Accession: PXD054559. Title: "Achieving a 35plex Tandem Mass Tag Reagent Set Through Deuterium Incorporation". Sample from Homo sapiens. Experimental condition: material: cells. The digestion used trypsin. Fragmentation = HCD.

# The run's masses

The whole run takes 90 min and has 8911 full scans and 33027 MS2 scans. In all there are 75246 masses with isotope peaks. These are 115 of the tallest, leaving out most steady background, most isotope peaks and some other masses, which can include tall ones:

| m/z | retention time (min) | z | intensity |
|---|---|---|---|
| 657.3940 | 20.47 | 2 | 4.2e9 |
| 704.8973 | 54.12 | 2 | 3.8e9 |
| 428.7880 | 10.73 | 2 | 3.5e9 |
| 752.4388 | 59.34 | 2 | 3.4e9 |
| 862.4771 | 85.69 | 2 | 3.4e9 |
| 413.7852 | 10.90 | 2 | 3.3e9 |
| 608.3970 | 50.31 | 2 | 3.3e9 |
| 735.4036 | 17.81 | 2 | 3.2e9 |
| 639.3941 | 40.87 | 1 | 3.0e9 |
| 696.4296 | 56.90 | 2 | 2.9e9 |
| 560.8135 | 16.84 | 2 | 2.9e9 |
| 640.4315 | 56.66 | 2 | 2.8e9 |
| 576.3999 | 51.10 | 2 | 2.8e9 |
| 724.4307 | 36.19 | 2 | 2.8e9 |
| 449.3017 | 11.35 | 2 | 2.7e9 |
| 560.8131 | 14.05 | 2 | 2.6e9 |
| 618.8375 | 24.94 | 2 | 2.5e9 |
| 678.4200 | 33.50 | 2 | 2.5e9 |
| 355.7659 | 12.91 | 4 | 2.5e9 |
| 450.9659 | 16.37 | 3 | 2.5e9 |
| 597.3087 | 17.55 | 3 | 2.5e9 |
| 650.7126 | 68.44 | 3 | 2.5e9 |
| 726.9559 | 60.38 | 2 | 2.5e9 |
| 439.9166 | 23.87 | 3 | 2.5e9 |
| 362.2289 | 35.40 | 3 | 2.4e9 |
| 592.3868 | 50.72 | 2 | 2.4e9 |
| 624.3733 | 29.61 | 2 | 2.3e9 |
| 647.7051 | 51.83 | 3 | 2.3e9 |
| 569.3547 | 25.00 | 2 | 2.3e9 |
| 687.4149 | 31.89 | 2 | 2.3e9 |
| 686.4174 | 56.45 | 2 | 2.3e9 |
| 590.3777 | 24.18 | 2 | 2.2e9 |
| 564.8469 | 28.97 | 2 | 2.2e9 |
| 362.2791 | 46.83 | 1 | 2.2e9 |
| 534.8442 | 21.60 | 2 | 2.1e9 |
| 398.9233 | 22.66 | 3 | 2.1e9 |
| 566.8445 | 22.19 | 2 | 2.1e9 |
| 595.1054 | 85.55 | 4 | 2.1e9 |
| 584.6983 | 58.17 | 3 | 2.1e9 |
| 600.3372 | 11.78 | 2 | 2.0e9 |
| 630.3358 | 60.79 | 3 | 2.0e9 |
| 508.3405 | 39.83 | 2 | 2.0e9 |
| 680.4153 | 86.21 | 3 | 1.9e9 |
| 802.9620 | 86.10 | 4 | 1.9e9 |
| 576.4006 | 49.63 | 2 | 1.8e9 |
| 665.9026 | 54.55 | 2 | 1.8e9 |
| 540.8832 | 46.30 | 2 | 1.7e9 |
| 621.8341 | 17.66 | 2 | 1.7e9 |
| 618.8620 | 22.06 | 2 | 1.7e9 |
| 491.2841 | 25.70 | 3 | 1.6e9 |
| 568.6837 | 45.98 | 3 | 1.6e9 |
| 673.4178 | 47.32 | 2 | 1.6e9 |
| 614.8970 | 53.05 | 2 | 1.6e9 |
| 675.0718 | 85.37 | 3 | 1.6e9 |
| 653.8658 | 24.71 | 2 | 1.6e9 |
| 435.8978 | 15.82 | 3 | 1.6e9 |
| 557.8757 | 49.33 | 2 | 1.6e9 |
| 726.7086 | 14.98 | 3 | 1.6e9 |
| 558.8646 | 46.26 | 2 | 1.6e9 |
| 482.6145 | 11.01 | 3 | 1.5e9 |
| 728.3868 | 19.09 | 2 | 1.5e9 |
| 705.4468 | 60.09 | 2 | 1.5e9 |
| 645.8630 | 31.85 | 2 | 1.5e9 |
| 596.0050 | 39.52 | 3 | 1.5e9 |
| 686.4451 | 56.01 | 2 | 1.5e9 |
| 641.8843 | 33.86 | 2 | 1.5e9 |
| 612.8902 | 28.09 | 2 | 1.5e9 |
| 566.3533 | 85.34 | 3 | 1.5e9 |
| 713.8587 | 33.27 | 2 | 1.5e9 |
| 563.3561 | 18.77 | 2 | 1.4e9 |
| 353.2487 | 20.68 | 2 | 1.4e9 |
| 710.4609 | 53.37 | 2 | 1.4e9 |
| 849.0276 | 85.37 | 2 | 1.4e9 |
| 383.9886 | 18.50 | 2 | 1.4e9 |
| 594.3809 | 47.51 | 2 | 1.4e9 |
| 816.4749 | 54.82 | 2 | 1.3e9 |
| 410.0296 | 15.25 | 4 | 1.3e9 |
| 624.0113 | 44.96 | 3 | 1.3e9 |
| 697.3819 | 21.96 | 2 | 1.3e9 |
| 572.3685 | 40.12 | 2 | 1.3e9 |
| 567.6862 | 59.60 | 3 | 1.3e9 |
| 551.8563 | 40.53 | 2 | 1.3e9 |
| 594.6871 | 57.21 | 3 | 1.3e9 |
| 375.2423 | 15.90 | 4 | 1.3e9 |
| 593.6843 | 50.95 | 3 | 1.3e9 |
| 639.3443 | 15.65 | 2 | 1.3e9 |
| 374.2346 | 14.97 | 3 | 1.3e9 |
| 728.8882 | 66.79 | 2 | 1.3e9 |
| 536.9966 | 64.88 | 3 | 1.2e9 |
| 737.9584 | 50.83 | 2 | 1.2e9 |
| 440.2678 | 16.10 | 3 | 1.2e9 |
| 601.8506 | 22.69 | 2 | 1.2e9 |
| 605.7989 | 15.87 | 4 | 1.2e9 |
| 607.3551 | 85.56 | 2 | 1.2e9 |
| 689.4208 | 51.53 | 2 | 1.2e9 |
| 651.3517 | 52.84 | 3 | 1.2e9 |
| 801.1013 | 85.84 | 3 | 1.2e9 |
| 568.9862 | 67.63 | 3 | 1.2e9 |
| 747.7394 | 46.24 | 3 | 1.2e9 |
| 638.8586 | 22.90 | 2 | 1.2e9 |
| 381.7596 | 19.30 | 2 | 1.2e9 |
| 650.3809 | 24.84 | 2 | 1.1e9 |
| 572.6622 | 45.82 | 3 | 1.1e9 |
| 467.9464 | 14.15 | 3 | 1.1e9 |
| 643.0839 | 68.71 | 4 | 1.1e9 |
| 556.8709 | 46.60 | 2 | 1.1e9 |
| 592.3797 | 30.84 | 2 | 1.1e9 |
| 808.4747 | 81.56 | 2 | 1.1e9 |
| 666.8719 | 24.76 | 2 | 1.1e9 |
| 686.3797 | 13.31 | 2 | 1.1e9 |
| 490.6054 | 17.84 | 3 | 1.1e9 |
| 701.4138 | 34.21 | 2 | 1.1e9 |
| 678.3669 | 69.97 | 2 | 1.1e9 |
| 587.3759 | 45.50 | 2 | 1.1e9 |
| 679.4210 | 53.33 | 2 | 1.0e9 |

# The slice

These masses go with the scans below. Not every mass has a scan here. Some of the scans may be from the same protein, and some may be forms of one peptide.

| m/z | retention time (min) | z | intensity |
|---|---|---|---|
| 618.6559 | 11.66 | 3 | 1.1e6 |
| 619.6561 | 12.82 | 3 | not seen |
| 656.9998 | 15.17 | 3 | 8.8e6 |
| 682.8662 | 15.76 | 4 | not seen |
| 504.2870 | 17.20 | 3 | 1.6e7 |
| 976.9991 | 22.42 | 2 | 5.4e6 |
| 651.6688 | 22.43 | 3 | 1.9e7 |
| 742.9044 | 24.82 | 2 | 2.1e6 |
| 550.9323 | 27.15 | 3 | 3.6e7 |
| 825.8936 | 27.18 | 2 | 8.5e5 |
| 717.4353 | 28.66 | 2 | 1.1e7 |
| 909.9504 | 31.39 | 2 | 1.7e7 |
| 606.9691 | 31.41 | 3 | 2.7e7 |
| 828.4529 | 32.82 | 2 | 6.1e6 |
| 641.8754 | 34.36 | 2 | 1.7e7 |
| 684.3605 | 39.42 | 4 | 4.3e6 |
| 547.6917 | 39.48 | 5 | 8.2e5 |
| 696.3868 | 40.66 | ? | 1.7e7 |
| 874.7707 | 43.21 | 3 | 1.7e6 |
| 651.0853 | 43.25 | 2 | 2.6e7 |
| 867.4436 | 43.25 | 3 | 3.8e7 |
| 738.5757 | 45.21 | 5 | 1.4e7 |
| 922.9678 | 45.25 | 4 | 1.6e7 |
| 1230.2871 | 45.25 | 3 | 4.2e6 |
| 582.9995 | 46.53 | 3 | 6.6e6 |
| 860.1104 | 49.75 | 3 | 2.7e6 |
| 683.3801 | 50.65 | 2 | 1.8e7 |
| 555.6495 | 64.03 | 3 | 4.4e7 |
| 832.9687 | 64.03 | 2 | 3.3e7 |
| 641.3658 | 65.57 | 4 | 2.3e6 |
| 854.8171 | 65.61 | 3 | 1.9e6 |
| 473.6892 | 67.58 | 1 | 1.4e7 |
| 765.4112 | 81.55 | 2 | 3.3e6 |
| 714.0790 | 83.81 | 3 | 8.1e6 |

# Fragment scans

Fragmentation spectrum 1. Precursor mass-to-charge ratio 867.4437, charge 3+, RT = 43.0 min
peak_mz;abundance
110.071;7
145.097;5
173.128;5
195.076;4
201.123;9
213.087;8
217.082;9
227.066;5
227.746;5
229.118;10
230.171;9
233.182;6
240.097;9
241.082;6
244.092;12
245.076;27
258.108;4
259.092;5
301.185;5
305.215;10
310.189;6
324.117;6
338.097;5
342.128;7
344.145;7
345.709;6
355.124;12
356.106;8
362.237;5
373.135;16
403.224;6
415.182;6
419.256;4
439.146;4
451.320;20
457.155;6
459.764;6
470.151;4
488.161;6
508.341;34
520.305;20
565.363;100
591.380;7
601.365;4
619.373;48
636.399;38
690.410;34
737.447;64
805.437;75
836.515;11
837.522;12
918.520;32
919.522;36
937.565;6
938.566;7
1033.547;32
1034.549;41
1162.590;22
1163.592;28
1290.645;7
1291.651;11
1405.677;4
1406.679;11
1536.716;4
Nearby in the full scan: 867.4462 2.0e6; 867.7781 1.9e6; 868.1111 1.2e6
Best hit: [TMTpro]-GGTVADLDEQDEETVTAGGK[TMTpro]
Match probability: 99%
Source protein: SWI/SNF complex subunit SMARCC1 (SMARCC1, Q92922)
Annotation: 565.363 (y3), 805.437 (b6), 737.447 (y5), 619.373 (b4), 1034.549 (b8 isotope), 636.399 (y4), 919.522 (b7 isotope), 690.410 (b5), 508.341 (y2), 918.520 (b7), 1033.547 (b8), 1163.592 (b9 isotope), 245.076 (internal DE), 1162.590 (b9), 520.305 (b3), 451.320 (y1), 373.135 (internal DEQ), 355.124 (internal DEQ-H2O), 244.092 (internal QD), 836.515 (y6), 1291.651 (b10 isotope), 229.118 (internal DL), 305.215 (tag ion), 240.097 (internal EQ-H2O), 217.082 (internal DE-CO), 201.123 (internal TV), 1290.645 (b10), 344.145 (internal DLD), 591.380 (a4), 938.566 (y7 isotope), 241.082 (internal EE-H2O), 310.189 (y4-NH3^2+), 415.182 (internal ADLD), 488.161 (internal DEQD), 937.565 (y7), 173.128 (internal TV-CO), 362.237 (b1), 259.092 (internal EE), 227.066 (internal DE-H2O), 601.365 (b4-H2O), 258.108 (internal EQ), 419.256 (b2), 1405.677 (b11)

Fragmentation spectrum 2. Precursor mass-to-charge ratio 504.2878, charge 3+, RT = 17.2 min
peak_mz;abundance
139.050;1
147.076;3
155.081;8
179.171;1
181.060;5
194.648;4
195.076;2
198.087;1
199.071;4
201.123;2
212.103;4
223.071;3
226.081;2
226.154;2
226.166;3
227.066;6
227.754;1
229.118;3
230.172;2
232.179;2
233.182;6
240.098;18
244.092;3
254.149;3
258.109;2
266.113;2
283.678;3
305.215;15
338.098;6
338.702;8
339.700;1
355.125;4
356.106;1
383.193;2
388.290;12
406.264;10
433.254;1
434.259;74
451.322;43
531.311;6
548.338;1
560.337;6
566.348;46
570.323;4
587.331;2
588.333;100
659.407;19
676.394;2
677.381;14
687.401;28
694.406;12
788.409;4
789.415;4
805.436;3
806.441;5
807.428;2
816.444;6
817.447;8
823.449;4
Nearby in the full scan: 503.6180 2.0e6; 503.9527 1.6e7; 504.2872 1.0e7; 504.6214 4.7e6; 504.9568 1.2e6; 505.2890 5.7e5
Best hit: [TMTpro]-EPGVEQDK[TMTpro] as its M+1 isotope
Match probability: 99%
Source protein: Discoidin, CUB and LCCL domain-containing protein 2 (DCBLD2, Q96PD2)
Annotation: 588.333 (b3), 434.259 (b1), 566.348 (y2), 451.322 (y1), 687.401 (b4), 659.407 (a4), 240.098 (internal EQ-H2O), 305.215 (tag ion), 677.381 (y3-NH3), 694.406 (y3), 406.264 (a1), 155.081 (internal PG), 338.702 (y3-H2O^2+), 817.447 (b5 isotope), 816.444 (b5), 531.311 (b2), 560.337 (a3), 806.441 (y4-H2O isotope), 823.449 (y4), 570.323 (b3-H2O), 254.149 (internal PGV), 283.678 (y2^2+), 244.092 (internal QD), 805.436 (y4-H2O), 226.166 (y1^2+), 229.118 (internal VE), 383.193 (internal PGVE), 258.109 (internal EQ), 676.394 (y3-H2O), 201.123 (internal VE-CO), 548.338 (y2-H2O)

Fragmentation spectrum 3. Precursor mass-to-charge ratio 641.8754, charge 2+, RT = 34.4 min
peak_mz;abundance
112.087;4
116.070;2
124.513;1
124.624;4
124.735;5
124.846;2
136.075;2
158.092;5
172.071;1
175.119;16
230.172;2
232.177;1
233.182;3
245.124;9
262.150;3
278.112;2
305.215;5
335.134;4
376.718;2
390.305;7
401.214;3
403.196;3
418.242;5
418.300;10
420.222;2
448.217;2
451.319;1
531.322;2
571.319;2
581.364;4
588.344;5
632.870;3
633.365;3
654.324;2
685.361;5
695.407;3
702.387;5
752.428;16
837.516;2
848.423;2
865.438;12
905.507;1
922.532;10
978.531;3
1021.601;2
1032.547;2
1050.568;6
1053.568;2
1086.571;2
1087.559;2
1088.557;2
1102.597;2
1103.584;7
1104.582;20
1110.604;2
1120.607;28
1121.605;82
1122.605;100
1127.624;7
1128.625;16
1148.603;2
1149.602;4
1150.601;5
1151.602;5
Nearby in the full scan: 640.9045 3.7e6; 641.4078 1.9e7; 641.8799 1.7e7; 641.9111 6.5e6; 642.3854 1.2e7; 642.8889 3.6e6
Best hit: [TMTpro]-IYNGIGVSR
Match probability: 99%
Source protein: Discoidin, CUB and LCCL domain-containing protein 2 (DCBLD2, Q96PD2)
Annotation: 175.119 (y1), 752.428 (b4), 418.300 (b1), 922.532 (b6), 245.124 (y2-NH3), 390.305 (a1), 305.215 (tag ion), 588.344 (y6), 685.361 (y7-NH3), 158.092 (y1-NH3), 418.242 (y4), 702.387 (y7), 581.364 (b2), 335.134 (internal YNG), 112.087 (Imm-R-NH3), 695.407 (b3), 262.150 (y2), 401.214 (y4-NH3), 633.365 (precursor-NH3^2+), 632.870 (precursor-H2O^2+), 848.423 (y8-NH3), 571.319 (y6-NH3), 531.322 (y5), 1021.601 (b7), 448.217 (internal YNGI), 136.075 (Imm-Y), 905.507 (b6-NH3)

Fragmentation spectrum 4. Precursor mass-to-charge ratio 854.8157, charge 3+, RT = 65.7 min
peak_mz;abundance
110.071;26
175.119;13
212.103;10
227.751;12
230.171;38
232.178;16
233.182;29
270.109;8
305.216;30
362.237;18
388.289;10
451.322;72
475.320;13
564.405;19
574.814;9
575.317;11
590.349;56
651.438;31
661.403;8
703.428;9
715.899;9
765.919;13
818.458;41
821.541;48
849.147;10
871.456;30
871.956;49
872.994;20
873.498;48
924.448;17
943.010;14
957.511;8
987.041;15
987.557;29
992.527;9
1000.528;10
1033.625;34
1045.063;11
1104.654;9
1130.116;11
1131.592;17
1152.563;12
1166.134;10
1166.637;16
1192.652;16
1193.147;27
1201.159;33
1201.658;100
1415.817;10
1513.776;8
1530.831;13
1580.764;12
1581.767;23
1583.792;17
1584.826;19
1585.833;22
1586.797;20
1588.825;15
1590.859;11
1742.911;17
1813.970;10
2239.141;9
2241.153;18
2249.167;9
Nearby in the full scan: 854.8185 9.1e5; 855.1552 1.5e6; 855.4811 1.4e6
Best hit: [TMTpro]-GLDIDSSRPNVAPDGLSLK[TMTpro]
Match probability: 99%
Source protein: Centrosome and spindle pole-associated protein 1 (CSPP1, Q1MSJ5)
Annotation: 451.322 (y1), 590.349 (b3), 871.956 (b14^2+ isotope), 821.541 (y5), 818.458 (b5), 1033.625 (y7), 651.438 (y3), 871.456 (b14^2+), 305.216 (tag ion), 872.994 (y14^2+), 564.405 (y2), 362.237 (b1), 1131.592 (b8-NH3), 987.041 (y16^2+), 475.320 (b2), 575.317 (b8^2+ isotope), 849.147 (precursor-NH3^3+), 1104.654 (y8), 574.814 (b8^2+), 703.428 (b4), 992.527 (b7), 270.109 (internal PDG)

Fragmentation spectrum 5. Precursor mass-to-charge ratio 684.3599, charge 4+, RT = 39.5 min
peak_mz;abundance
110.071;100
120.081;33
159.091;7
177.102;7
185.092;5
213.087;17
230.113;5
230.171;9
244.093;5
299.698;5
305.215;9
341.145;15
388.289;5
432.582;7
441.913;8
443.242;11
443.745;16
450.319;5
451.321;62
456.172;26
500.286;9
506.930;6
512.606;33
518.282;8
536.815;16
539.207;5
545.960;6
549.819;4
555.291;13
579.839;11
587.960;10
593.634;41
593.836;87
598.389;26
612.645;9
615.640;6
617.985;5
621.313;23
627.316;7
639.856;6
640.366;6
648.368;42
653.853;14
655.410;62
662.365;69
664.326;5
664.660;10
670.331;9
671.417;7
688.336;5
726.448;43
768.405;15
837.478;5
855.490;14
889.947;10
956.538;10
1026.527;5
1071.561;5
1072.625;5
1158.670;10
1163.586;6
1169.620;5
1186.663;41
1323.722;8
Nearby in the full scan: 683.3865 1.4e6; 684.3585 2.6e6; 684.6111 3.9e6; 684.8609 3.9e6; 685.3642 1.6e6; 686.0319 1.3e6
Best hit: [TMTpro]-RLNPTWNHPDQDTEAGFK[TMTpro]
Match probability: 99%
Source protein: MYG1 exonuclease (MYG1, Q9HB07)
Annotation: 110.071 (Imm-H), 593.836 (b7^2+), 662.365 (b8^2+), 451.321 (y1), 655.410 (y3), 726.448 (y4), 593.634 (b12^3+), 1186.663 (b7), 512.606 (b10^3+), 120.081 (Imm-F), 598.389 (y2), 456.172 (internal PDQD), 213.087 (internal PD), 536.815 (b6^2+), 341.145 (internal PDQ), 768.405 (b10^2+), 855.490 (y5), 653.853 (b8-NH3^2+), 555.291 (b11^3+), 956.538 (y6), 889.947 (b12^2+), 1158.670 (a7), 670.331 (b14^3+), 305.215 (tag ion), 441.913 (b8^3+), 1323.722 (b8), 671.417 (b3-NH3), 627.316 (b13^3+), 159.091 (Imm-W), 837.478 (y5-H2O), 244.093 (internal DQ), 185.092 (internal PD-CO), 1072.625 (b6), 299.698 (y2^2+), 1071.561 (y7)

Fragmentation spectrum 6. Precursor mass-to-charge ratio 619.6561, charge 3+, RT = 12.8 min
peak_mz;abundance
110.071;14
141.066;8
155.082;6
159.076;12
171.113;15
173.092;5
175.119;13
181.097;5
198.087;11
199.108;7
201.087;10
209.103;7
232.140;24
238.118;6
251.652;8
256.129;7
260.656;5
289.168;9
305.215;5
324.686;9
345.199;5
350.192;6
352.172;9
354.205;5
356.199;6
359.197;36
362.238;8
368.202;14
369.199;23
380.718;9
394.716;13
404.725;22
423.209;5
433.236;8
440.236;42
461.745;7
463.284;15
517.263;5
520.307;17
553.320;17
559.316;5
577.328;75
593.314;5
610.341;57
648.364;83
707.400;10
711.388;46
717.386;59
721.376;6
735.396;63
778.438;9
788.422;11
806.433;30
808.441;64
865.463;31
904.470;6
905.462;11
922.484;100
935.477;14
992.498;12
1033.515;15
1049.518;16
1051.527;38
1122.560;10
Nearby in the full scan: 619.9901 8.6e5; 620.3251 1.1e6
Best hit: [TMTpro]-GTGGASAEGGPTGLAHGR
Match probability: 99%
Source protein: Zinc finger protein 503 (ZNF503, Q96F45)
Annotation: 922.484 (y10), 648.364 (b5), 577.328 (b4), 808.441 (y8), 735.396 (b6), 717.386 (b6-H2O), 610.341 (y6), 711.388 (y7), 440.236 (y4), 1051.527 (y11), 865.463 (y9), 806.433 (b7), 232.140 (y2), 369.199 (y3), 404.725 (y8^2+), 520.307 (b3), 553.320 (y5), 1049.518 (b10), 463.284 (b2), 171.113 (internal GL), 1033.515 (y11-H2O), 110.071 (Imm-H), 935.477 (b8), 175.119 (y1), 159.076 (internal TG), 992.498 (b9), 788.422 (b7-H2O), 905.462 (y10-NH3), 1122.560 (y12), 707.400 (a6), 201.087 (internal AE), 778.438 (a7), 352.172 (y3-NH3), 141.066 (internal TG-H2O), 433.236 (y9^2+), 362.238 (b1), 209.103 (internal AH), 199.108 (internal PT), 256.129 (internal GPT), 461.745 (y10^2+), 238.118 (internal GPT-H2O), 356.199 (y7^2+), 155.082 (internal GP), 904.470 (y10-H2O), 593.314 (y6-NH3), 423.209 (y4-NH3), 181.097 (internal PT-H2O), 517.263 (y11-H2O^2+), 305.215 (tag ion), 173.092 (internal AE-CO), 559.316 (b4-H2O)

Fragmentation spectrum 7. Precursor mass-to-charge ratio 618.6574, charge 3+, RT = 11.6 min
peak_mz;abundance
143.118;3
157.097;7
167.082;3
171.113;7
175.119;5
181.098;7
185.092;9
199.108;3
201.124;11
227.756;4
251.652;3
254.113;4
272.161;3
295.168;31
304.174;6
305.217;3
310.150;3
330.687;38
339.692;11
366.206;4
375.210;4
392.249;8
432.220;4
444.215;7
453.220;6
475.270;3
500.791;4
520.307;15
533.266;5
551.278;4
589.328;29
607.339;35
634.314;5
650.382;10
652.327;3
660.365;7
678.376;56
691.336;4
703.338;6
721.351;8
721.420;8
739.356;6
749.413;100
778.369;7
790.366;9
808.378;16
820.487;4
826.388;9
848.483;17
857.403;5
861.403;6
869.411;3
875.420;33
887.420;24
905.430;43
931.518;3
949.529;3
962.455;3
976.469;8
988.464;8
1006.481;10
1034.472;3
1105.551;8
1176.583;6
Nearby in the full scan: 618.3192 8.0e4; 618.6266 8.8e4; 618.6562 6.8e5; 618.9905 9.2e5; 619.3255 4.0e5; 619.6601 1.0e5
Best hit: no peptide assigned

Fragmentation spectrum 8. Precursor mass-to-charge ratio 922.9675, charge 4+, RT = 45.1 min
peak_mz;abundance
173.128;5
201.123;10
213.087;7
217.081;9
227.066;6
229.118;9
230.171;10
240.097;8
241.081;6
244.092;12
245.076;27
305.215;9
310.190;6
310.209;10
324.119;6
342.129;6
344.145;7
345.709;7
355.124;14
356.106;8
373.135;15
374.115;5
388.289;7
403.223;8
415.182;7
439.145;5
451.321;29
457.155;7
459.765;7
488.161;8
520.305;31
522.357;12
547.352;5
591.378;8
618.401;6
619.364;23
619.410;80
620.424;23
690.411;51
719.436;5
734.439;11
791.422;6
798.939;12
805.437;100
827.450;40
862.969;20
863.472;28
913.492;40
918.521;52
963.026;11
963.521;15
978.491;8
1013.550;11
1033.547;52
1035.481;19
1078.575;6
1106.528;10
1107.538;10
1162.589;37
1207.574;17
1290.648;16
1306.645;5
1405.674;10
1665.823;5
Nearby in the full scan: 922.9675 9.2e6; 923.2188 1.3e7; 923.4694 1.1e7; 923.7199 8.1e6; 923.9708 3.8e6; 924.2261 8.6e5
Against scan 1, the neutral mass is about 1088.53 Da heavier. Shared peaks include scan 1's b5, b6, b7, b8, b9, b10, b11 and y1.
Best hit: [TMTpro]-GGTVADLDEQDEETVTAGGK[TMTpro]EDEDPAK[TMTpro]
Match probability: 99%
Source protein: SWI/SNF complex subunit SMARCC1 (SMARCC1, Q92922)
Annotation: 805.437 (b6), 619.410 (y3), 918.521 (b7), 1033.547 (b8), 690.411 (b5), 913.492 (y12^2+), 827.450 (y10^2+), 1162.589 (b9), 520.305 (b3), 451.321 (y1), 863.472 (y5), 245.076 (internal DE), 862.969 (y11^2+), 1290.648 (b10), 963.521 (y13^2+ isotope), 373.135 (internal DEQ), 355.124 (internal DEQ-H2O), 244.092 (internal QD), 798.939 (y9^2+), 522.357 (y2), 963.026 (y13^2+), 1013.550 (y14^2+), 734.439 (y4), 310.209 (y3^2+), 1107.538 (y7), 1405.674 (b11), 201.123 (internal TV), 305.215 (tag ion), 217.081 (internal DE-CO), 229.118 (internal DL), 488.161 (internal DEQD), 213.087 (internal DP), 344.145 (internal DLD), 415.182 (internal ADLD), 457.155 (internal DEDP), 227.066 (internal DE-H2O), 342.129 (internal EDP), 324.119 (internal EDP-H2O), 547.352 (internal GGK[TMTpro]), 173.128 (internal TV-CO)

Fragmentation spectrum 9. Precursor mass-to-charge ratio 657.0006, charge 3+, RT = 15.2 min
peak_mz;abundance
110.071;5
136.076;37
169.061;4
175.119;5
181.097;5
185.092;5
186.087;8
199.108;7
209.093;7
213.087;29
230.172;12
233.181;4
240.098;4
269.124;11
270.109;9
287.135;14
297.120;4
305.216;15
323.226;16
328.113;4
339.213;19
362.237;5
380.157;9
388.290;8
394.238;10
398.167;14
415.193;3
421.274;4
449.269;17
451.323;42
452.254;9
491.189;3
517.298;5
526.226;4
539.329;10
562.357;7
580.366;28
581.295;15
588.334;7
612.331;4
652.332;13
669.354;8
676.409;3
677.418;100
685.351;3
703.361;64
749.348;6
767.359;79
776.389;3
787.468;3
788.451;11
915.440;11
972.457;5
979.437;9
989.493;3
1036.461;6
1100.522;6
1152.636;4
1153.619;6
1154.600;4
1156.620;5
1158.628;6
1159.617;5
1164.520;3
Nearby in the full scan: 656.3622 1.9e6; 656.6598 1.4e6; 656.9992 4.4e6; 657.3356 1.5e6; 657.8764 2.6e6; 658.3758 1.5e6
Best hit: [TMTpro]-M[Oxidation]EADPDGQQPEK[TMTpro]
Match probability: 99%
Source protein: SWI/SNF complex subunit SMARCC1 (SMARCC1, Q92922)
Annotation: 677.418 (y3), 767.359 (b4), 703.361 (b4-CH4SO), 451.323 (y1), 213.087 (internal DP), 580.366 (y2), 339.213 (y3^2+), 581.295 (b2), 305.216 (tag ion), 398.167 (internal PDGQ), 652.332 (b3), 915.440 (b6-CH4SO), 788.451 (y4-NH3), 394.238 (y4-H2O^2+), 452.254 (b1), 270.109 (internal PDG), 979.437 (b6), 186.087 (internal GQ), 562.357 (y2-H2O), 588.334 (b3-CH4SO), 749.348 (b4-H2O), 1036.461 (b7), 1100.522 (b8-CH4SO), 185.092 (internal DP-CO), 517.298 (b2-CH4SO), 972.457 (b7-CH4SO), 526.226 (internal PDGQQ), 328.113 (internal DPD), 1164.520 (b8), 787.468 (y4-H2O)

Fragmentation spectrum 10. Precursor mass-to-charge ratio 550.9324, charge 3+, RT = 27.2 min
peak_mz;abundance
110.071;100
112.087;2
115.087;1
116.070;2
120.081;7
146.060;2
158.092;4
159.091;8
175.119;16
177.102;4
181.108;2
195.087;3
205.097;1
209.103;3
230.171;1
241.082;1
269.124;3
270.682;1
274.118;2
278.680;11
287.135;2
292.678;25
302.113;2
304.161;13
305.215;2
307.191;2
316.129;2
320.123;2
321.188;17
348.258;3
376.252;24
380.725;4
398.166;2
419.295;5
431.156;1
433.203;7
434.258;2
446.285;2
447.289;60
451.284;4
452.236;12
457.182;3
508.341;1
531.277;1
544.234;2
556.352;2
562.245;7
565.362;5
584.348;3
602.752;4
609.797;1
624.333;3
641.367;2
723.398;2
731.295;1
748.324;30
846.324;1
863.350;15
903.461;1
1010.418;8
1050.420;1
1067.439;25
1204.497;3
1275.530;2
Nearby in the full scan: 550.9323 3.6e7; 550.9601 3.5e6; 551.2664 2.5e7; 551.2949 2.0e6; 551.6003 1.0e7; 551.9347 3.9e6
Best hit: [TMTpro]-AAHGFDWEEER
Match probability: 99%
Source protein: Condensin complex subunit 1 (NCAPD2, Q15021)
Annotation: 110.071 (Imm-H), 447.289 (b2), 748.324 (y5), 292.678 (b3^2+), 1067.439 (y8), 376.252 (b1), 321.188 (b4^2+), 175.119 (y1), 863.350 (y6), 304.161 (y2), 452.236 (b6^2+), 159.091 (Imm-W), 1010.418 (y7), 120.081 (Imm-F), 562.245 (y4), 433.203 (y3), 419.295 (a2), 158.092 (y1-NH3), 177.102 (internal GF-CO), 602.752 (y9^2+), 195.087 (internal HG), 1204.497 (y9), 348.258 (a1), 584.348 (b3), 457.182 (internal HGFD), 209.103 (internal AH), 305.215 (tag ion), 287.135 (y2-NH3), 556.352 (a3), 302.113 (internal DW), 274.118 (internal DW-CO), 320.123 (internal GFD), 1275.530 (y10), 181.108 (internal AH-CO), 544.234 (y4-H2O), 112.087 (Imm-R-NH3), 641.367 (b4), 316.129 (internal WE), 846.324 (y6-NH3), 609.797 (b8^2+), 731.295 (y5-NH3), 205.097 (internal GF), 1050.420 (y8-NH3), 903.461 (b6), 431.156 (internal DWE)

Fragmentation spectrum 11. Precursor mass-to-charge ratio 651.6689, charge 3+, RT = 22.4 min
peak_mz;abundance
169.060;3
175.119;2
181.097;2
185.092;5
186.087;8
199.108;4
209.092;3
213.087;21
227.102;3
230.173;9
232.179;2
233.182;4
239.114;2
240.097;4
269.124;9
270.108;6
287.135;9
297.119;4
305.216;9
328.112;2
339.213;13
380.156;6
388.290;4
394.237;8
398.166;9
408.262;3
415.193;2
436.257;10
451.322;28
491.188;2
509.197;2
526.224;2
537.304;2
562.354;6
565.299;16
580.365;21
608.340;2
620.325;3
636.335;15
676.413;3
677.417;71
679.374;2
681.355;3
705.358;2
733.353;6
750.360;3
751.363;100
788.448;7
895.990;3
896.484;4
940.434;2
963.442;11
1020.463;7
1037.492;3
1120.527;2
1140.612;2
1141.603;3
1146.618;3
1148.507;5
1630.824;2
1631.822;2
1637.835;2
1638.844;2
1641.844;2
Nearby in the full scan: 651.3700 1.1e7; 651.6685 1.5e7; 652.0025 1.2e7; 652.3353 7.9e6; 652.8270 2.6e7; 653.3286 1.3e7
Against scan 9, the neutral mass is about 16.00 Da lighter. Shared peaks include that scan's y1, y2, y3 and y3^2+. Moved by the same mass: scan 9's b1 to 436.257, b2 to 565.299, b3 to 636.335, b4 to 751.363, b6 to 963.442.
Best hit: [TMTpro]-MEADPDGQQPEK[TMTpro]
Match probability: 99%
Source protein: SWI/SNF complex subunit SMARCC1 (SMARCC1, Q92922)
Annotation: 751.363 (b4), 677.417 (y3), 451.322 (y1), 213.087 (internal DP), 580.365 (y2), 565.299 (b2), 636.335 (b3), 339.213 (y3^2+), 963.442 (b6), 436.257 (b1), 305.216 (tag ion), 398.166 (internal PDGQ), 186.087 (internal GQ), 394.237 (y4-H2O^2+), 788.448 (y4-NH3), 1020.463 (b7), 270.108 (internal PDG), 733.353 (b4-H2O), 562.354 (y2-H2O), 185.092 (internal DP-CO), 199.108 (internal PE-CO), 209.092 (internal PE-H2O), 227.102 (internal PE), 408.262 (a1), 526.224 (internal PDGQQ), 537.304 (a2), 328.112 (internal DPD), 608.340 (a3)

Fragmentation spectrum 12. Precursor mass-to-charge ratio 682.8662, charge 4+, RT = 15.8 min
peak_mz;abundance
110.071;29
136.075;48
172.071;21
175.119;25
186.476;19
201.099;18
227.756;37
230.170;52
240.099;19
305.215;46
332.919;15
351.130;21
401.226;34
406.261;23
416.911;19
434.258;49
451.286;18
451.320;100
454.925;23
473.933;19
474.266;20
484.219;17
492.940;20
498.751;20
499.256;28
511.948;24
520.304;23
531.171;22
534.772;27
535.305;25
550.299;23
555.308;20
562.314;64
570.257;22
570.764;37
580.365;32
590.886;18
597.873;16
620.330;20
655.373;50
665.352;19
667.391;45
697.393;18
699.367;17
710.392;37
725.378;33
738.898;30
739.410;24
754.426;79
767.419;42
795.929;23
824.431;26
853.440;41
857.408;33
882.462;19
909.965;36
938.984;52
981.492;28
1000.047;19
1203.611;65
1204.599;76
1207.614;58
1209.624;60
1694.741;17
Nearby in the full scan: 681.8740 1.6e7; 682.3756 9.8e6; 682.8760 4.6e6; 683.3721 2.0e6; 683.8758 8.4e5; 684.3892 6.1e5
Best hit: [TMTpro]-K[TMTpro]EPGGGGGGGGGGGGGGGGVSSEK[TMTpro]
Match probability: 90%
Source protein: Zinc finger protein 503 (ZNF503, Q96F45)
Annotation: 451.320 (y1), 754.426 (y4), 305.215 (tag ion), 667.391 (y3), 767.419 (b13^2+), 710.392 (b11^2+), 909.965 (b18^2+), 580.365 (y2), 738.898 (b12^2+), 824.431 (b15^2+), 795.929 (b14^2+), 172.071 (internal GGG)

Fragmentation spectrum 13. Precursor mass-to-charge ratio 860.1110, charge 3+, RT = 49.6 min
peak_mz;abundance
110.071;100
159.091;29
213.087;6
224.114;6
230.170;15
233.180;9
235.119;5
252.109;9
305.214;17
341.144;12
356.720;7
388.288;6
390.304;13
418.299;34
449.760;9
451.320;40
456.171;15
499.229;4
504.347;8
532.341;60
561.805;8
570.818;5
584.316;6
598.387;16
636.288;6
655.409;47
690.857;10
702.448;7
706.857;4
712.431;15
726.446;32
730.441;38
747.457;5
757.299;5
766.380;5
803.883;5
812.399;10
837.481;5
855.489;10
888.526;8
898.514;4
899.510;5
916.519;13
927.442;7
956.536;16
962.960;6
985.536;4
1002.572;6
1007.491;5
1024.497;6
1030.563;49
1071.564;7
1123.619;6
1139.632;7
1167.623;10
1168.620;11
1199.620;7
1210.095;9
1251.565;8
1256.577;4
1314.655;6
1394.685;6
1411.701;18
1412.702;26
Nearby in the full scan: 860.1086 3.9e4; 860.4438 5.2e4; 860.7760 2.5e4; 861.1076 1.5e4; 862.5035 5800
Against scan 5, this peptide measures about 156.10 Da lighter. Shared peaks include that scan's y1, y2, y3, y4, y5, y6 and y7. Moved by the same mass, divided by the ion's charge: scan 5's b6 to 916.519 (b5 here), b7 to 1030.563 (b6 here), b8 to 1167.623 (b7 here), b8^2+ to 584.316 (b7^2+ here).
Best hit: [TMTpro]-LNPTWNHPDQDTEAGFK[TMTpro]
Match probability: 99%
Source protein: MYG1 exonuclease (MYG1, Q9HB07)
Annotation: 110.071 (Imm-H), 532.341 (b2), 1030.563 (b6), 655.409 (y3), 451.320 (y1), 730.441 (b4), 418.299 (b1), 726.446 (y4), 159.091 (Imm-W), 1412.702 (y10 isotope), 1411.701 (y10), 305.214 (tag ion), 598.387 (y2), 956.536 (y6), 712.431 (b4-H2O), 456.171 (internal PDQD), 390.304 (a1), 916.519 (b5), 341.144 (internal PDQ), 1168.620 (b7 isotope), 855.489 (y5), 1167.623 (b7), 252.109 (internal NH), 888.526 (a5), 504.347 (a2), 1199.620 (y8), 1139.632 (a7), 702.448 (a4), 1071.564 (y7), 213.087 (internal PD), 1002.572 (a6), 636.288 (internal PTWNH), 584.316 (b7^2+), 224.114 (internal NH-CO), 1394.685 (y10-NH3), 1314.655 (y9), 899.510 (b5-H2O isotope), 235.119 (internal HP), 837.481 (y5-H2O), 898.514 (b5-H2O), 499.229 (internal NPTW)

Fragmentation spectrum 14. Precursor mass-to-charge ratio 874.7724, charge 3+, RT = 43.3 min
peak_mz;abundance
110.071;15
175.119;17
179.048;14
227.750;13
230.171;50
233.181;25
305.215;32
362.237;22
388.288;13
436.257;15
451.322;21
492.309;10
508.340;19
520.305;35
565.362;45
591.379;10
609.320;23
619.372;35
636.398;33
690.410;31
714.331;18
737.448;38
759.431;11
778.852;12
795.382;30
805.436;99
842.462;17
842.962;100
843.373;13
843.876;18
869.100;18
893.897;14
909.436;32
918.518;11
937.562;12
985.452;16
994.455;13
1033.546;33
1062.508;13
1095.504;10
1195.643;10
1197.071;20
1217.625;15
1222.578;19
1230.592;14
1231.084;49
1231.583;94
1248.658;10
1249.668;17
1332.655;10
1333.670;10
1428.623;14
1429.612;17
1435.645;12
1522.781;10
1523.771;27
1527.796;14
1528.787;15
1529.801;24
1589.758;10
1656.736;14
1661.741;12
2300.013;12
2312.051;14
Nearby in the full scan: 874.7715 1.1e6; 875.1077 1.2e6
Against scan 1, this peptide measures about 21.99 Da heavier. Shared peaks include scan 1's b7, b8, y1, y2, y3, y4, y5 and y7.
Best hit: [TMTpro]-GGTVADLDEQDEETVTAGGK[TMTpro] with a sodium ion in place of a proton (+21.982 Da); the site is not settled
Match probability: 90%
Source protein: SWI/SNF complex subunit SMARCC1 (SMARCC1, Q92922)
Annotation: 805.436 (b6), 565.362 (y3), 737.448 (y5), 520.305 (b3), 619.372 (b4), 1033.546 (b8), 636.398 (y4), 909.436 (y14^2+), 305.215 (tag ion), 690.410 (b5), 795.382 (y12^2+), 609.320 (y9^2+), 362.237 (b1), 451.322 (y1), 508.340 (y2), 869.100 (precursor-NH3^3+), 1217.625 (y9), 937.562 (y7), 918.518 (b7), 591.379 (a4), 492.309 (a3), 1333.670 (y10 isotope), 1589.758 (y12), 1332.655 (y10)

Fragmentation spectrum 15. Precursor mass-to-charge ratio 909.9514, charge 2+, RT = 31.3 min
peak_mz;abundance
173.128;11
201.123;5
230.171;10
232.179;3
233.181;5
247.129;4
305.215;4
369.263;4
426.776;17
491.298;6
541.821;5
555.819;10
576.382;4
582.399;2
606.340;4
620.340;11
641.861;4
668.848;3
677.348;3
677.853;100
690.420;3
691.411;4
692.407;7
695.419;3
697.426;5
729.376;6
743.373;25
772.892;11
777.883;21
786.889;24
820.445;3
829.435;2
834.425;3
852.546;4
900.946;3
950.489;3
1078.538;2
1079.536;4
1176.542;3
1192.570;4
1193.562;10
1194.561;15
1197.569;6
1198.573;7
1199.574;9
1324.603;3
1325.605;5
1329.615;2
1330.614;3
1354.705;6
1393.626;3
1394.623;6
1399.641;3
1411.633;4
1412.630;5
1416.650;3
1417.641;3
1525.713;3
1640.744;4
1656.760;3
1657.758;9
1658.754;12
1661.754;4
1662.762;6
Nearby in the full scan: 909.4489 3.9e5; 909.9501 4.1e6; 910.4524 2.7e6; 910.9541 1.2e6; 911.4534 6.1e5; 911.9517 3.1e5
Best hit: [TMTpro]-K[TMTpro]DEEEDMSLD
Match probability: 98%
Source protein: Proteasomal ubiquitin receptor ADRM1 (ADRM1, Q16186)
Annotation: 677.853 (b6^2+), 743.373 (b7^2+), 786.889 (b8^2+), 777.883 (b8-H2O^2+), 173.128 (internal SL-CO), 620.340 (b5^2+), 1354.705 (b6), 201.123 (internal SL), 305.215 (tag ion), 247.129 (y2), 852.546 (b2), 668.848 (b6-H2O^2+), 900.946 (precursor-H2O^2+), 834.425 (b9-H2O^2+)

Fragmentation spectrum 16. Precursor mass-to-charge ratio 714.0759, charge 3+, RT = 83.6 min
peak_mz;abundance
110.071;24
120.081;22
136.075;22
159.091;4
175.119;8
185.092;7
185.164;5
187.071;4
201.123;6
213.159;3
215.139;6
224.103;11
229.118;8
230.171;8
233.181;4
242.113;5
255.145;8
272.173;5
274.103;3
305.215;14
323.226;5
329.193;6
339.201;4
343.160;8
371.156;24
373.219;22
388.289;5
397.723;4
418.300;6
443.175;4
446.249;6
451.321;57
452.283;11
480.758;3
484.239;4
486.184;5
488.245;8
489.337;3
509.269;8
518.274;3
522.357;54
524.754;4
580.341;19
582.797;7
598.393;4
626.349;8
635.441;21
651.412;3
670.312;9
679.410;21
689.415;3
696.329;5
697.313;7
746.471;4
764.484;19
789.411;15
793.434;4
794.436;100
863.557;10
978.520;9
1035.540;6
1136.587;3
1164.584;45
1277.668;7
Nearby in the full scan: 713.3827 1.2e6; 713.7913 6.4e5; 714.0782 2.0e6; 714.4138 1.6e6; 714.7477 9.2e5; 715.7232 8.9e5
Best hit: [TMTpro]-FQVDPSGEIVELAK[TMTpro]
Match probability: 99%
Source protein: MYG1 exonuclease (MYG1, Q9HB07)
Annotation: 794.436 (b4), 451.321 (y1), 522.357 (y2), 1164.584 (b8), 371.156 (internal PSGE), 120.081 (Imm-F), 679.410 (b3), 635.441 (y3), 764.484 (y4), 580.341 (b2), 305.215 (tag ion), 452.283 (b1), 224.103 (internal PSG-H2O), 863.557 (y5), 978.520 (b6), 229.118 (internal VE), 343.160 (internal QVD), 185.092 (internal PS), 1277.668 (b9), 1035.540 (b7), 201.123 (internal VE-CO), 185.164 (internal IV-CO), 242.113 (internal PSG), 187.071 (internal GE), 746.471 (y4-H2O), 484.239 (internal PSGEI), 1136.587 (a8), 213.159 (internal IV), 651.412 (a3), 274.103 (internal SGE)

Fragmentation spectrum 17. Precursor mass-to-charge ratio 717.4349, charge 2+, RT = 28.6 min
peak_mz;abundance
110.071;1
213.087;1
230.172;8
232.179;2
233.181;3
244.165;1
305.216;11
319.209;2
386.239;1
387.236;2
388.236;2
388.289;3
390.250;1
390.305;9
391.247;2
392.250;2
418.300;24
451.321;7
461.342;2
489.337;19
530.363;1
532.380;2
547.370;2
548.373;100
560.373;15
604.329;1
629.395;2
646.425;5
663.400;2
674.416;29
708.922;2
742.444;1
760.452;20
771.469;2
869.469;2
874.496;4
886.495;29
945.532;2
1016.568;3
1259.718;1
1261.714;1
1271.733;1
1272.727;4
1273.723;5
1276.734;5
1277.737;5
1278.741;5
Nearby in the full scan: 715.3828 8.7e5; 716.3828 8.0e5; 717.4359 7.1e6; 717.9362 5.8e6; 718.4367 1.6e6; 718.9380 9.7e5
Best hit: [TMTpro]-LAANPDPK[TMTpro]
Match probability: 99%
Source protein: Elongin-A (ELOA, Q14241)
Annotation: 548.373 (y2), 886.495 (b6), 674.416 (b4), 418.300 (b1), 760.452 (y4), 489.337 (b2), 560.373 (b3), 305.216 (tag ion), 390.305 (a1), 451.321 (y1), 646.425 (a4), 874.496 (y5), 1016.568 (y7), 532.380 (a3), 945.532 (y6), 771.469 (b5), 663.400 (y3), 708.922 (precursor-NH3^2+), 461.342 (a2), 869.469 (b6-NH3), 742.444 (y4-H2O), 530.363 (y2-H2O), 213.087 (internal PD)

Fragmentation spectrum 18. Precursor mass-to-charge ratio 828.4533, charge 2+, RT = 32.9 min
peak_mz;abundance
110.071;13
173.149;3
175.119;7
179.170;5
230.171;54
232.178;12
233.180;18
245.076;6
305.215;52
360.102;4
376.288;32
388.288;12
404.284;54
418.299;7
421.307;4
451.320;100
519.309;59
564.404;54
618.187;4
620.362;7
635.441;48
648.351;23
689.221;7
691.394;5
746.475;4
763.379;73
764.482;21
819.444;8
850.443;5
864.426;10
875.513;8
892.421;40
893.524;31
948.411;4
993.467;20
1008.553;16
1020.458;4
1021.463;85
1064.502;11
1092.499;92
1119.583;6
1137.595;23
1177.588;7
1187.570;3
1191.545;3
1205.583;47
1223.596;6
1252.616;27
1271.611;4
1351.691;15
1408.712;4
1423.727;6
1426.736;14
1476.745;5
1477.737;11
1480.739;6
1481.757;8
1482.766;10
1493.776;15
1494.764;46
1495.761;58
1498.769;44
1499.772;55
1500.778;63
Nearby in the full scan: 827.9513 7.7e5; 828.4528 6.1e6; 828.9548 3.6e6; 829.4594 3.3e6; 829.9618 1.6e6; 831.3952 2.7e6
Best hit: [TMTpro]-VDEDEEALK[TMTpro]
Match probability: 99%
Source protein: Charged multivesicular body protein 4a (CHMP4A, Q9BY43)
Annotation: 451.320 (y1), 1092.499 (b7), 1021.463 (b6), 763.379 (b4), 519.309 (b2), 404.284 (b1), 564.404 (y2), 305.215 (tag ion), 635.441 (y3), 1205.583 (b8), 892.421 (b5), 376.288 (a1), 893.524 (y5), 1252.616 (y8), 648.351 (b3), 1137.595 (y7), 764.482 (y4), 993.467 (a6), 1008.553 (y6), 1064.502 (a7), 864.426 (a5), 875.513 (y5-H2O), 819.444 (precursor-H2O^2+), 1177.588 (a8), 620.362 (a3), 245.076 (internal DE), 1119.583 (y7-H2O), 360.102 (internal DED), 746.475 (y4-H2O), 1187.570 (b8-H2O)

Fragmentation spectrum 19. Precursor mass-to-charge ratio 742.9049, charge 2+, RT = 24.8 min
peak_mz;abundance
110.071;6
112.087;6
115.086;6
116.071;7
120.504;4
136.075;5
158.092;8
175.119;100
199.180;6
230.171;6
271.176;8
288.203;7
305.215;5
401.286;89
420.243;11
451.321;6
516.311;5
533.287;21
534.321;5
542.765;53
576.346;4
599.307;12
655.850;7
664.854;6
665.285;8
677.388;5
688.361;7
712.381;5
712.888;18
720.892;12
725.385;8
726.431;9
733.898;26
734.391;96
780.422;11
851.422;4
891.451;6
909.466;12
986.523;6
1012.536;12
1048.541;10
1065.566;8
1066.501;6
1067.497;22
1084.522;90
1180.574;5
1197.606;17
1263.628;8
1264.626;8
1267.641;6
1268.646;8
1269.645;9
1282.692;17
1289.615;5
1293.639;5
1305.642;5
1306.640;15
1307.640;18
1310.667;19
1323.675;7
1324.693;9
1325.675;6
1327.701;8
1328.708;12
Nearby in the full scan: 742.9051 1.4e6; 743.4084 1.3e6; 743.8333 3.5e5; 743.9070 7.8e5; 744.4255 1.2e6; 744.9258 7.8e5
Best hit: [TMTpro]-DREYTDIIR
Match probability: 99%
Source protein: Ubiquitin-conjugating enzyme E2 R1 (CDC34, P49427)
Annotation: 175.119 (y1), 734.391 (precursor-NH3^2+), 1084.522 (b6), 401.286 (y3), 542.765 (b6^2+), 733.898 (precursor-H2O^2+), 1067.497 (b6-NH3), 533.287 (y8^2+), 1197.606 (b7), 599.307 (b7^2+), 909.466 (y7), 420.243 (b1), 780.422 (y6), 1048.541 (y8-NH3), 1065.566 (y8), 158.092 (y1-NH3), 271.176 (y2-NH3), 688.361 (b3-NH3), 288.203 (y2), 655.850 (b8^2+), 112.087 (Imm-R-NH3), 1066.501 (b6-H2O), 891.451 (y7-H2O), 305.215 (tag ion), 516.311 (y4), 1180.574 (b7-NH3), 136.075 (Imm-Y), 677.388 (a3), 851.422 (b4-NH3), 576.346 (b2)

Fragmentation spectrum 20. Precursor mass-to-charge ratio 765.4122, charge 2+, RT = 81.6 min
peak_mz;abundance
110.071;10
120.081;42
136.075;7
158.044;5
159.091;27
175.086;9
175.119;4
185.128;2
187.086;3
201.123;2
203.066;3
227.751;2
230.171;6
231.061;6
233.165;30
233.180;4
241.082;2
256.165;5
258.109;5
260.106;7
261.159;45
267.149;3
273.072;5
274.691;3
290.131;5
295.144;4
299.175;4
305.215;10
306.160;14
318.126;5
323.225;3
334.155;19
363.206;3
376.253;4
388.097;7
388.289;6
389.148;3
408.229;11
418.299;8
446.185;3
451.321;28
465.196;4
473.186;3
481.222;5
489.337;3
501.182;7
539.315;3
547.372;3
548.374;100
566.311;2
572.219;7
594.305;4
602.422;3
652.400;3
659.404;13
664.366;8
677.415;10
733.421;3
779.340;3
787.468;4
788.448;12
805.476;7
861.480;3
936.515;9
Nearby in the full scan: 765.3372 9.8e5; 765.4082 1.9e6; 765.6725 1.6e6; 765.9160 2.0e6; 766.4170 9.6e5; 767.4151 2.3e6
Best hit: LFFWMQEPK[TMTpro]
Match probability: 99%
Source protein: Proteasomal ubiquitin receptor ADRM1 (ADRM1, Q16186)
Annotation: 548.374 (y2), 261.159 (b2), 120.081 (Imm-F), 233.165 (a2), 451.321 (y1), 159.091 (Imm-W), 334.155 (internal FW), 306.160 (internal FW-CO), 659.404 (y3-H2O), 788.448 (y4-NH3), 408.229 (b3), 305.215 (tag ion), 677.415 (y3), 936.515 (y5), 805.476 (y4), 260.106 (internal MQ), 258.109 (internal QE), 318.126 (internal WM), 290.131 (internal WM-CO), 481.222 (internal FFW), 787.468 (y4-H2O), 594.305 (b4), 465.196 (internal FWM), 295.144 (internal FF), 267.149 (internal FF-CO), 389.148 (internal MQE), 446.185 (internal WMQ), 566.311 (a4)

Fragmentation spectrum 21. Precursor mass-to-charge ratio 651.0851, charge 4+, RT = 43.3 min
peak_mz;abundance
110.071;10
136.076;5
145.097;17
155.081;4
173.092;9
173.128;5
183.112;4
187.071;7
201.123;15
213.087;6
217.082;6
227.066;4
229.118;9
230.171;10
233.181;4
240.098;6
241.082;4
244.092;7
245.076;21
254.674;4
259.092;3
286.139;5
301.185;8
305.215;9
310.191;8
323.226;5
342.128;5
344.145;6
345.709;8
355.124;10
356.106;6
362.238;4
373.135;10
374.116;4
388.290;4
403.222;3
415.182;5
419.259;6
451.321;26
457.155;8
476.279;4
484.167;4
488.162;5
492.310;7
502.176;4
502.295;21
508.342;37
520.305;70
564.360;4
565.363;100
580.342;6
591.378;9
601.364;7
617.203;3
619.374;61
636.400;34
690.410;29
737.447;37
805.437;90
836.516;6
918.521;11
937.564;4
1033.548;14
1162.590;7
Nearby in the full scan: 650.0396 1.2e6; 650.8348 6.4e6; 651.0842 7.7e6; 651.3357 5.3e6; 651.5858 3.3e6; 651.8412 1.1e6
Best hit: [TMTpro]-GGTVADLDEQDEETVTAGGK[TMTpro] as its M+1 isotope
Match probability: 98%
Source protein: SWI/SNF complex subunit SMARCC1 (SMARCC1, Q92922)
Annotation: 565.363 (y3), 805.437 (b6), 520.305 (b3), 619.374 (b4), 737.447 (y5), 508.342 (y2), 636.400 (y4), 690.410 (b5), 451.321 (y1), 245.076 (internal DE), 502.295 (b3-H2O), 145.097 (internal TA-CO), 201.123 (internal TV), 1033.548 (b8), 918.521 (b7), 355.124 (internal DEQ-H2O), 373.135 (internal DEQ), 229.118 (internal DL), 591.378 (a4), 305.215 (tag ion), 173.092 (internal TA), 310.191 (y4-NH3^2+), 244.092 (internal QD), 492.310 (a3), 1162.590 (b9), 187.071 (internal AD), 601.364 (b4-H2O), 217.082 (internal DE-CO), 344.145 (internal DLD), 419.259 (b2), 836.516 (y6), 488.162 (internal DEQD), 286.139 (internal VAD), 173.128 (internal TV-CO), 415.182 (internal ADLD), 227.066 (internal DE-H2O), 155.081 (internal TA-H2O), 241.082 (internal EE-H2O), 937.564 (y7), 362.238 (b1), 183.112 (internal TV-H2O), 502.176 (internal EQDE), 254.674 (y2^2+), 259.092 (internal EE)

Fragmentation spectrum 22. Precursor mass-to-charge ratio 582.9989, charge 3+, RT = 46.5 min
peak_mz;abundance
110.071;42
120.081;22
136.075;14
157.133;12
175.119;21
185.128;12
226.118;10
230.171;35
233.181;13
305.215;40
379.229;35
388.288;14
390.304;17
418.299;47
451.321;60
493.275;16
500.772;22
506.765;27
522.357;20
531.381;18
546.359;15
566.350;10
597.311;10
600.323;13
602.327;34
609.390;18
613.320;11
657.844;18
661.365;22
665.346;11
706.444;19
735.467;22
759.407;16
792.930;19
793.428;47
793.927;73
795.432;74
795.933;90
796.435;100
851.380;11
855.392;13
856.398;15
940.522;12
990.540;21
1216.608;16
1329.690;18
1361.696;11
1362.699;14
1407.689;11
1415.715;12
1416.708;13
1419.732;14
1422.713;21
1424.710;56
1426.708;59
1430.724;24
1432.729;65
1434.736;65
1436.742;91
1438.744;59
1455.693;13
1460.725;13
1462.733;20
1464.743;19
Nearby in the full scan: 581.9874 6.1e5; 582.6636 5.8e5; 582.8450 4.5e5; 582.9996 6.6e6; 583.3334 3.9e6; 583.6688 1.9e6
Best hit: [TMTpro]-LIDTEM[Oxidation]TTAK[TMTpro]
Match probability: 90%
Source protein: PIH1 domain-containing protein 2 (PIH1D2, Q8WWB5)
Annotation: 451.321 (y1), 418.299 (b1), 305.215 (tag ion), 500.772 (y6^2+), 522.357 (y2), 706.444 (y4-H2O), 531.381 (b2), 1329.690 (y9), 390.304 (a1), 1216.608 (y8), 665.346 (y9^2+)

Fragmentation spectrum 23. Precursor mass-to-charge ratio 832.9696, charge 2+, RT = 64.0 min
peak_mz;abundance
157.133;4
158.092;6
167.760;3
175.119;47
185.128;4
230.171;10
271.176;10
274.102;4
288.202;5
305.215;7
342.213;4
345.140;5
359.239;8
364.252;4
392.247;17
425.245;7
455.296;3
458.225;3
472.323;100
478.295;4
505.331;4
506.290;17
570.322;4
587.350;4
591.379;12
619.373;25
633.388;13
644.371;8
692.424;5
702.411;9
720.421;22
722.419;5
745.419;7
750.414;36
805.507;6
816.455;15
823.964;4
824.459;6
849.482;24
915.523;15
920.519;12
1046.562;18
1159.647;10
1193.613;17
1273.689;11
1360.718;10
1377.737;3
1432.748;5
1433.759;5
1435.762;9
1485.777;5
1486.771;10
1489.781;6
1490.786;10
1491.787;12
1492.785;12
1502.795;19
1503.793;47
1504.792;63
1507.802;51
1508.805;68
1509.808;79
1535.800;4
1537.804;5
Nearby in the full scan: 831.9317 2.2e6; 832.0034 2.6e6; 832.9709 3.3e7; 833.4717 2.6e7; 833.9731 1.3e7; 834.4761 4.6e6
Best hit: [TMTpro]-SNLMVATGDLAIR
Match probability: 99%
Source protein: Condensin complex subunit 1 (NCAPD2, Q15021)
Annotation: 472.323 (y4), 175.119 (y1), 750.414 (b4), 619.373 (b3), 849.482 (b5), 1046.562 (y10), 392.247 (b1), 506.290 (b2), 1193.613 (b9), 816.455 (y8), 915.523 (y9), 591.379 (a3), 920.519 (b6), 1273.689 (y12), 1159.647 (y11), 271.176 (y2-NH3), 1360.718 (b11-NH3), 644.371 (y6), 359.239 (y3), 745.419 (y7), 305.215 (tag ion), 824.459 (precursor-NH3^2+), 158.092 (y1-NH3), 345.140 (internal ATGD), 722.419 (a4), 288.202 (y2), 274.102 (internal TGD), 823.964 (precursor-H2O^2+), 342.213 (y3-NH3), 570.322 (y5-NH3), 185.128 (internal LA), 364.252 (a1), 587.350 (y5), 478.295 (a2), 157.133 (internal LA-CO), 1377.737 (b11), 455.296 (y4-NH3)

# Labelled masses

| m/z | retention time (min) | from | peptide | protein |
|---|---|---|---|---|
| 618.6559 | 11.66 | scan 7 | unassigned | - |
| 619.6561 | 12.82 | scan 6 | [TMTpro]-GTGGASAEGGPTGLAHGR | ZNF503 |
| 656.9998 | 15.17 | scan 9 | [TMTpro]-M[Oxidation]EADPDGQQPEK[TMTpro] | SMARCC1 |
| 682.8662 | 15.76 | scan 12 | [TMTpro]-K[TMTpro]EPGGGGGGGGGGGGGGGGVSSEK[TMTpro] | ZNF503 |
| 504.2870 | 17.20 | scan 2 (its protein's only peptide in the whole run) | [TMTpro]-EPGVEQDK[TMTpro] as its M+1 isotope | DCBLD2 (rests on one peptide) |
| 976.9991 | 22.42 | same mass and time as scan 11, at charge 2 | [TMTpro]-MEADPDGQQPEK[TMTpro] | SMARCC1 |
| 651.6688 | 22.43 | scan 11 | [TMTpro]-MEADPDGQQPEK[TMTpro] | SMARCC1 |
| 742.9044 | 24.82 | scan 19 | [TMTpro]-DREYTDIIR | CDC34 |
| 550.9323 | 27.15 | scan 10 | [TMTpro]-AAHGFDWEEER | NCAPD2 |
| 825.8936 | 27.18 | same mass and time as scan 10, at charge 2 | [TMTpro]-AAHGFDWEEER | NCAPD2 |
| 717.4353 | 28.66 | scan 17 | [TMTpro]-LAANPDPK[TMTpro] | ELOA |
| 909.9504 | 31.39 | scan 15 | [TMTpro]-K[TMTpro]DEEEDMSLD | ADRM1 |
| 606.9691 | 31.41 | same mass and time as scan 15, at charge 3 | [TMTpro]-K[TMTpro]DEEEDMSLD | ADRM1 |
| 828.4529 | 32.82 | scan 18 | [TMTpro]-VDEDEEALK[TMTpro] | CHMP4A |
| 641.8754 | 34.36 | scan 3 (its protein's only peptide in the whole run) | [TMTpro]-IYNGIGVSR | DCBLD2 (rests on one peptide) |
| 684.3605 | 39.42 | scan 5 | [TMTpro]-RLNPTWNHPDQDTEAGFK[TMTpro] | MYG1 |
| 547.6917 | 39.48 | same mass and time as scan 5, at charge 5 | [TMTpro]-RLNPTWNHPDQDTEAGFK[TMTpro] | MYG1 |
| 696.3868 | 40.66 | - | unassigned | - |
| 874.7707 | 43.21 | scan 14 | [TMTpro]-GGTVADLDEQDEETVTAGGK[TMTpro] with a sodium ion in place of a proton (+21.982 Da); the site is not settled | SMARCC1 |
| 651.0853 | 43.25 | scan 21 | [TMTpro]-GGTVADLDEQDEETVTAGGK[TMTpro] as its M+1 isotope | SMARCC1 |
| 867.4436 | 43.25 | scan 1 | [TMTpro]-GGTVADLDEQDEETVTAGGK[TMTpro] | SMARCC1 |
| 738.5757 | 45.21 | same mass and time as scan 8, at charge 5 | [TMTpro]-GGTVADLDEQDEETVTAGGK[TMTpro]EDEDPAK[TMTpro] | SMARCC1 |
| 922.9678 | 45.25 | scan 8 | [TMTpro]-GGTVADLDEQDEETVTAGGK[TMTpro]EDEDPAK[TMTpro] | SMARCC1 |
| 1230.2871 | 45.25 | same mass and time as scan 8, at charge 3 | [TMTpro]-GGTVADLDEQDEETVTAGGK[TMTpro]EDEDPAK[TMTpro] | SMARCC1 |
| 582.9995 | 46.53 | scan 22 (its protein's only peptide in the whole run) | [TMTpro]-LIDTEM[Oxidation]TTAK[TMTpro] | PIH1D2 (rests on one peptide) |
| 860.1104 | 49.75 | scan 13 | [TMTpro]-LNPTWNHPDQDTEAGFK[TMTpro] | MYG1 |
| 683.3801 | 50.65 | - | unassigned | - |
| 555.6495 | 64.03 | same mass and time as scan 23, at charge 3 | [TMTpro]-SNLMVATGDLAIR | NCAPD2 |
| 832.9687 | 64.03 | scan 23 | [TMTpro]-SNLMVATGDLAIR | NCAPD2 |
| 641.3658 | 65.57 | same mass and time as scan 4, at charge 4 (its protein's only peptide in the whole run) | [TMTpro]-GLDIDSSRPNVAPDGLSLK[TMTpro] | CSPP1 (rests on one peptide) |
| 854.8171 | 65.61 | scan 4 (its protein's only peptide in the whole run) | [TMTpro]-GLDIDSSRPNVAPDGLSLK[TMTpro] | CSPP1 (rests on one peptide) |
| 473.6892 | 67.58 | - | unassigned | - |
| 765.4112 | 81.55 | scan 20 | LFFWMQEPK[TMTpro] | ADRM1 |
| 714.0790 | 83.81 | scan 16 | [TMTpro]-FQVDPSGEIVELAK[TMTpro] | MYG1 |

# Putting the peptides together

- Scans 1, 8, 9, 11, 14 and 21: 3 peptides of SWI/SNF complex subunit SMARCC1 (SMARCC1, Q92922). These scans cover residues 402-428 and 781-792 of its 1105 residues.
- Scans 2 and 3: 2 peptides of Discoidin, CUB and LCCL domain-containing protein 2 (DCBLD2, Q96PD2). These scans cover residues 133-141 and 397-404 of its 775 residues.
- Scans 5, 13 and 16: 3 peptides of MYG1 exonuclease (MYG1, Q9HB07). These scans cover residues 201-218 and 254-267 of its 376 residues.
- Scans 6 and 12: 2 peptides of Zinc finger protein 503 (ZNF503, Q96F45). These scans cover residues 186-209 and 266-283 of its 646 residues.
- Scans 10 and 23: 2 peptides of Condensin complex subunit 1 (NCAPD2, Q15021). These scans cover residues 156-166 and 1073-1085 of its 1401 residues.
- Scans 15 and 20: 2 peptides of Proteasomal ubiquitin receptor ADRM1 (ADRM1, Q16186). These scans cover residues 105-113 and 398-407 of its 407 residues.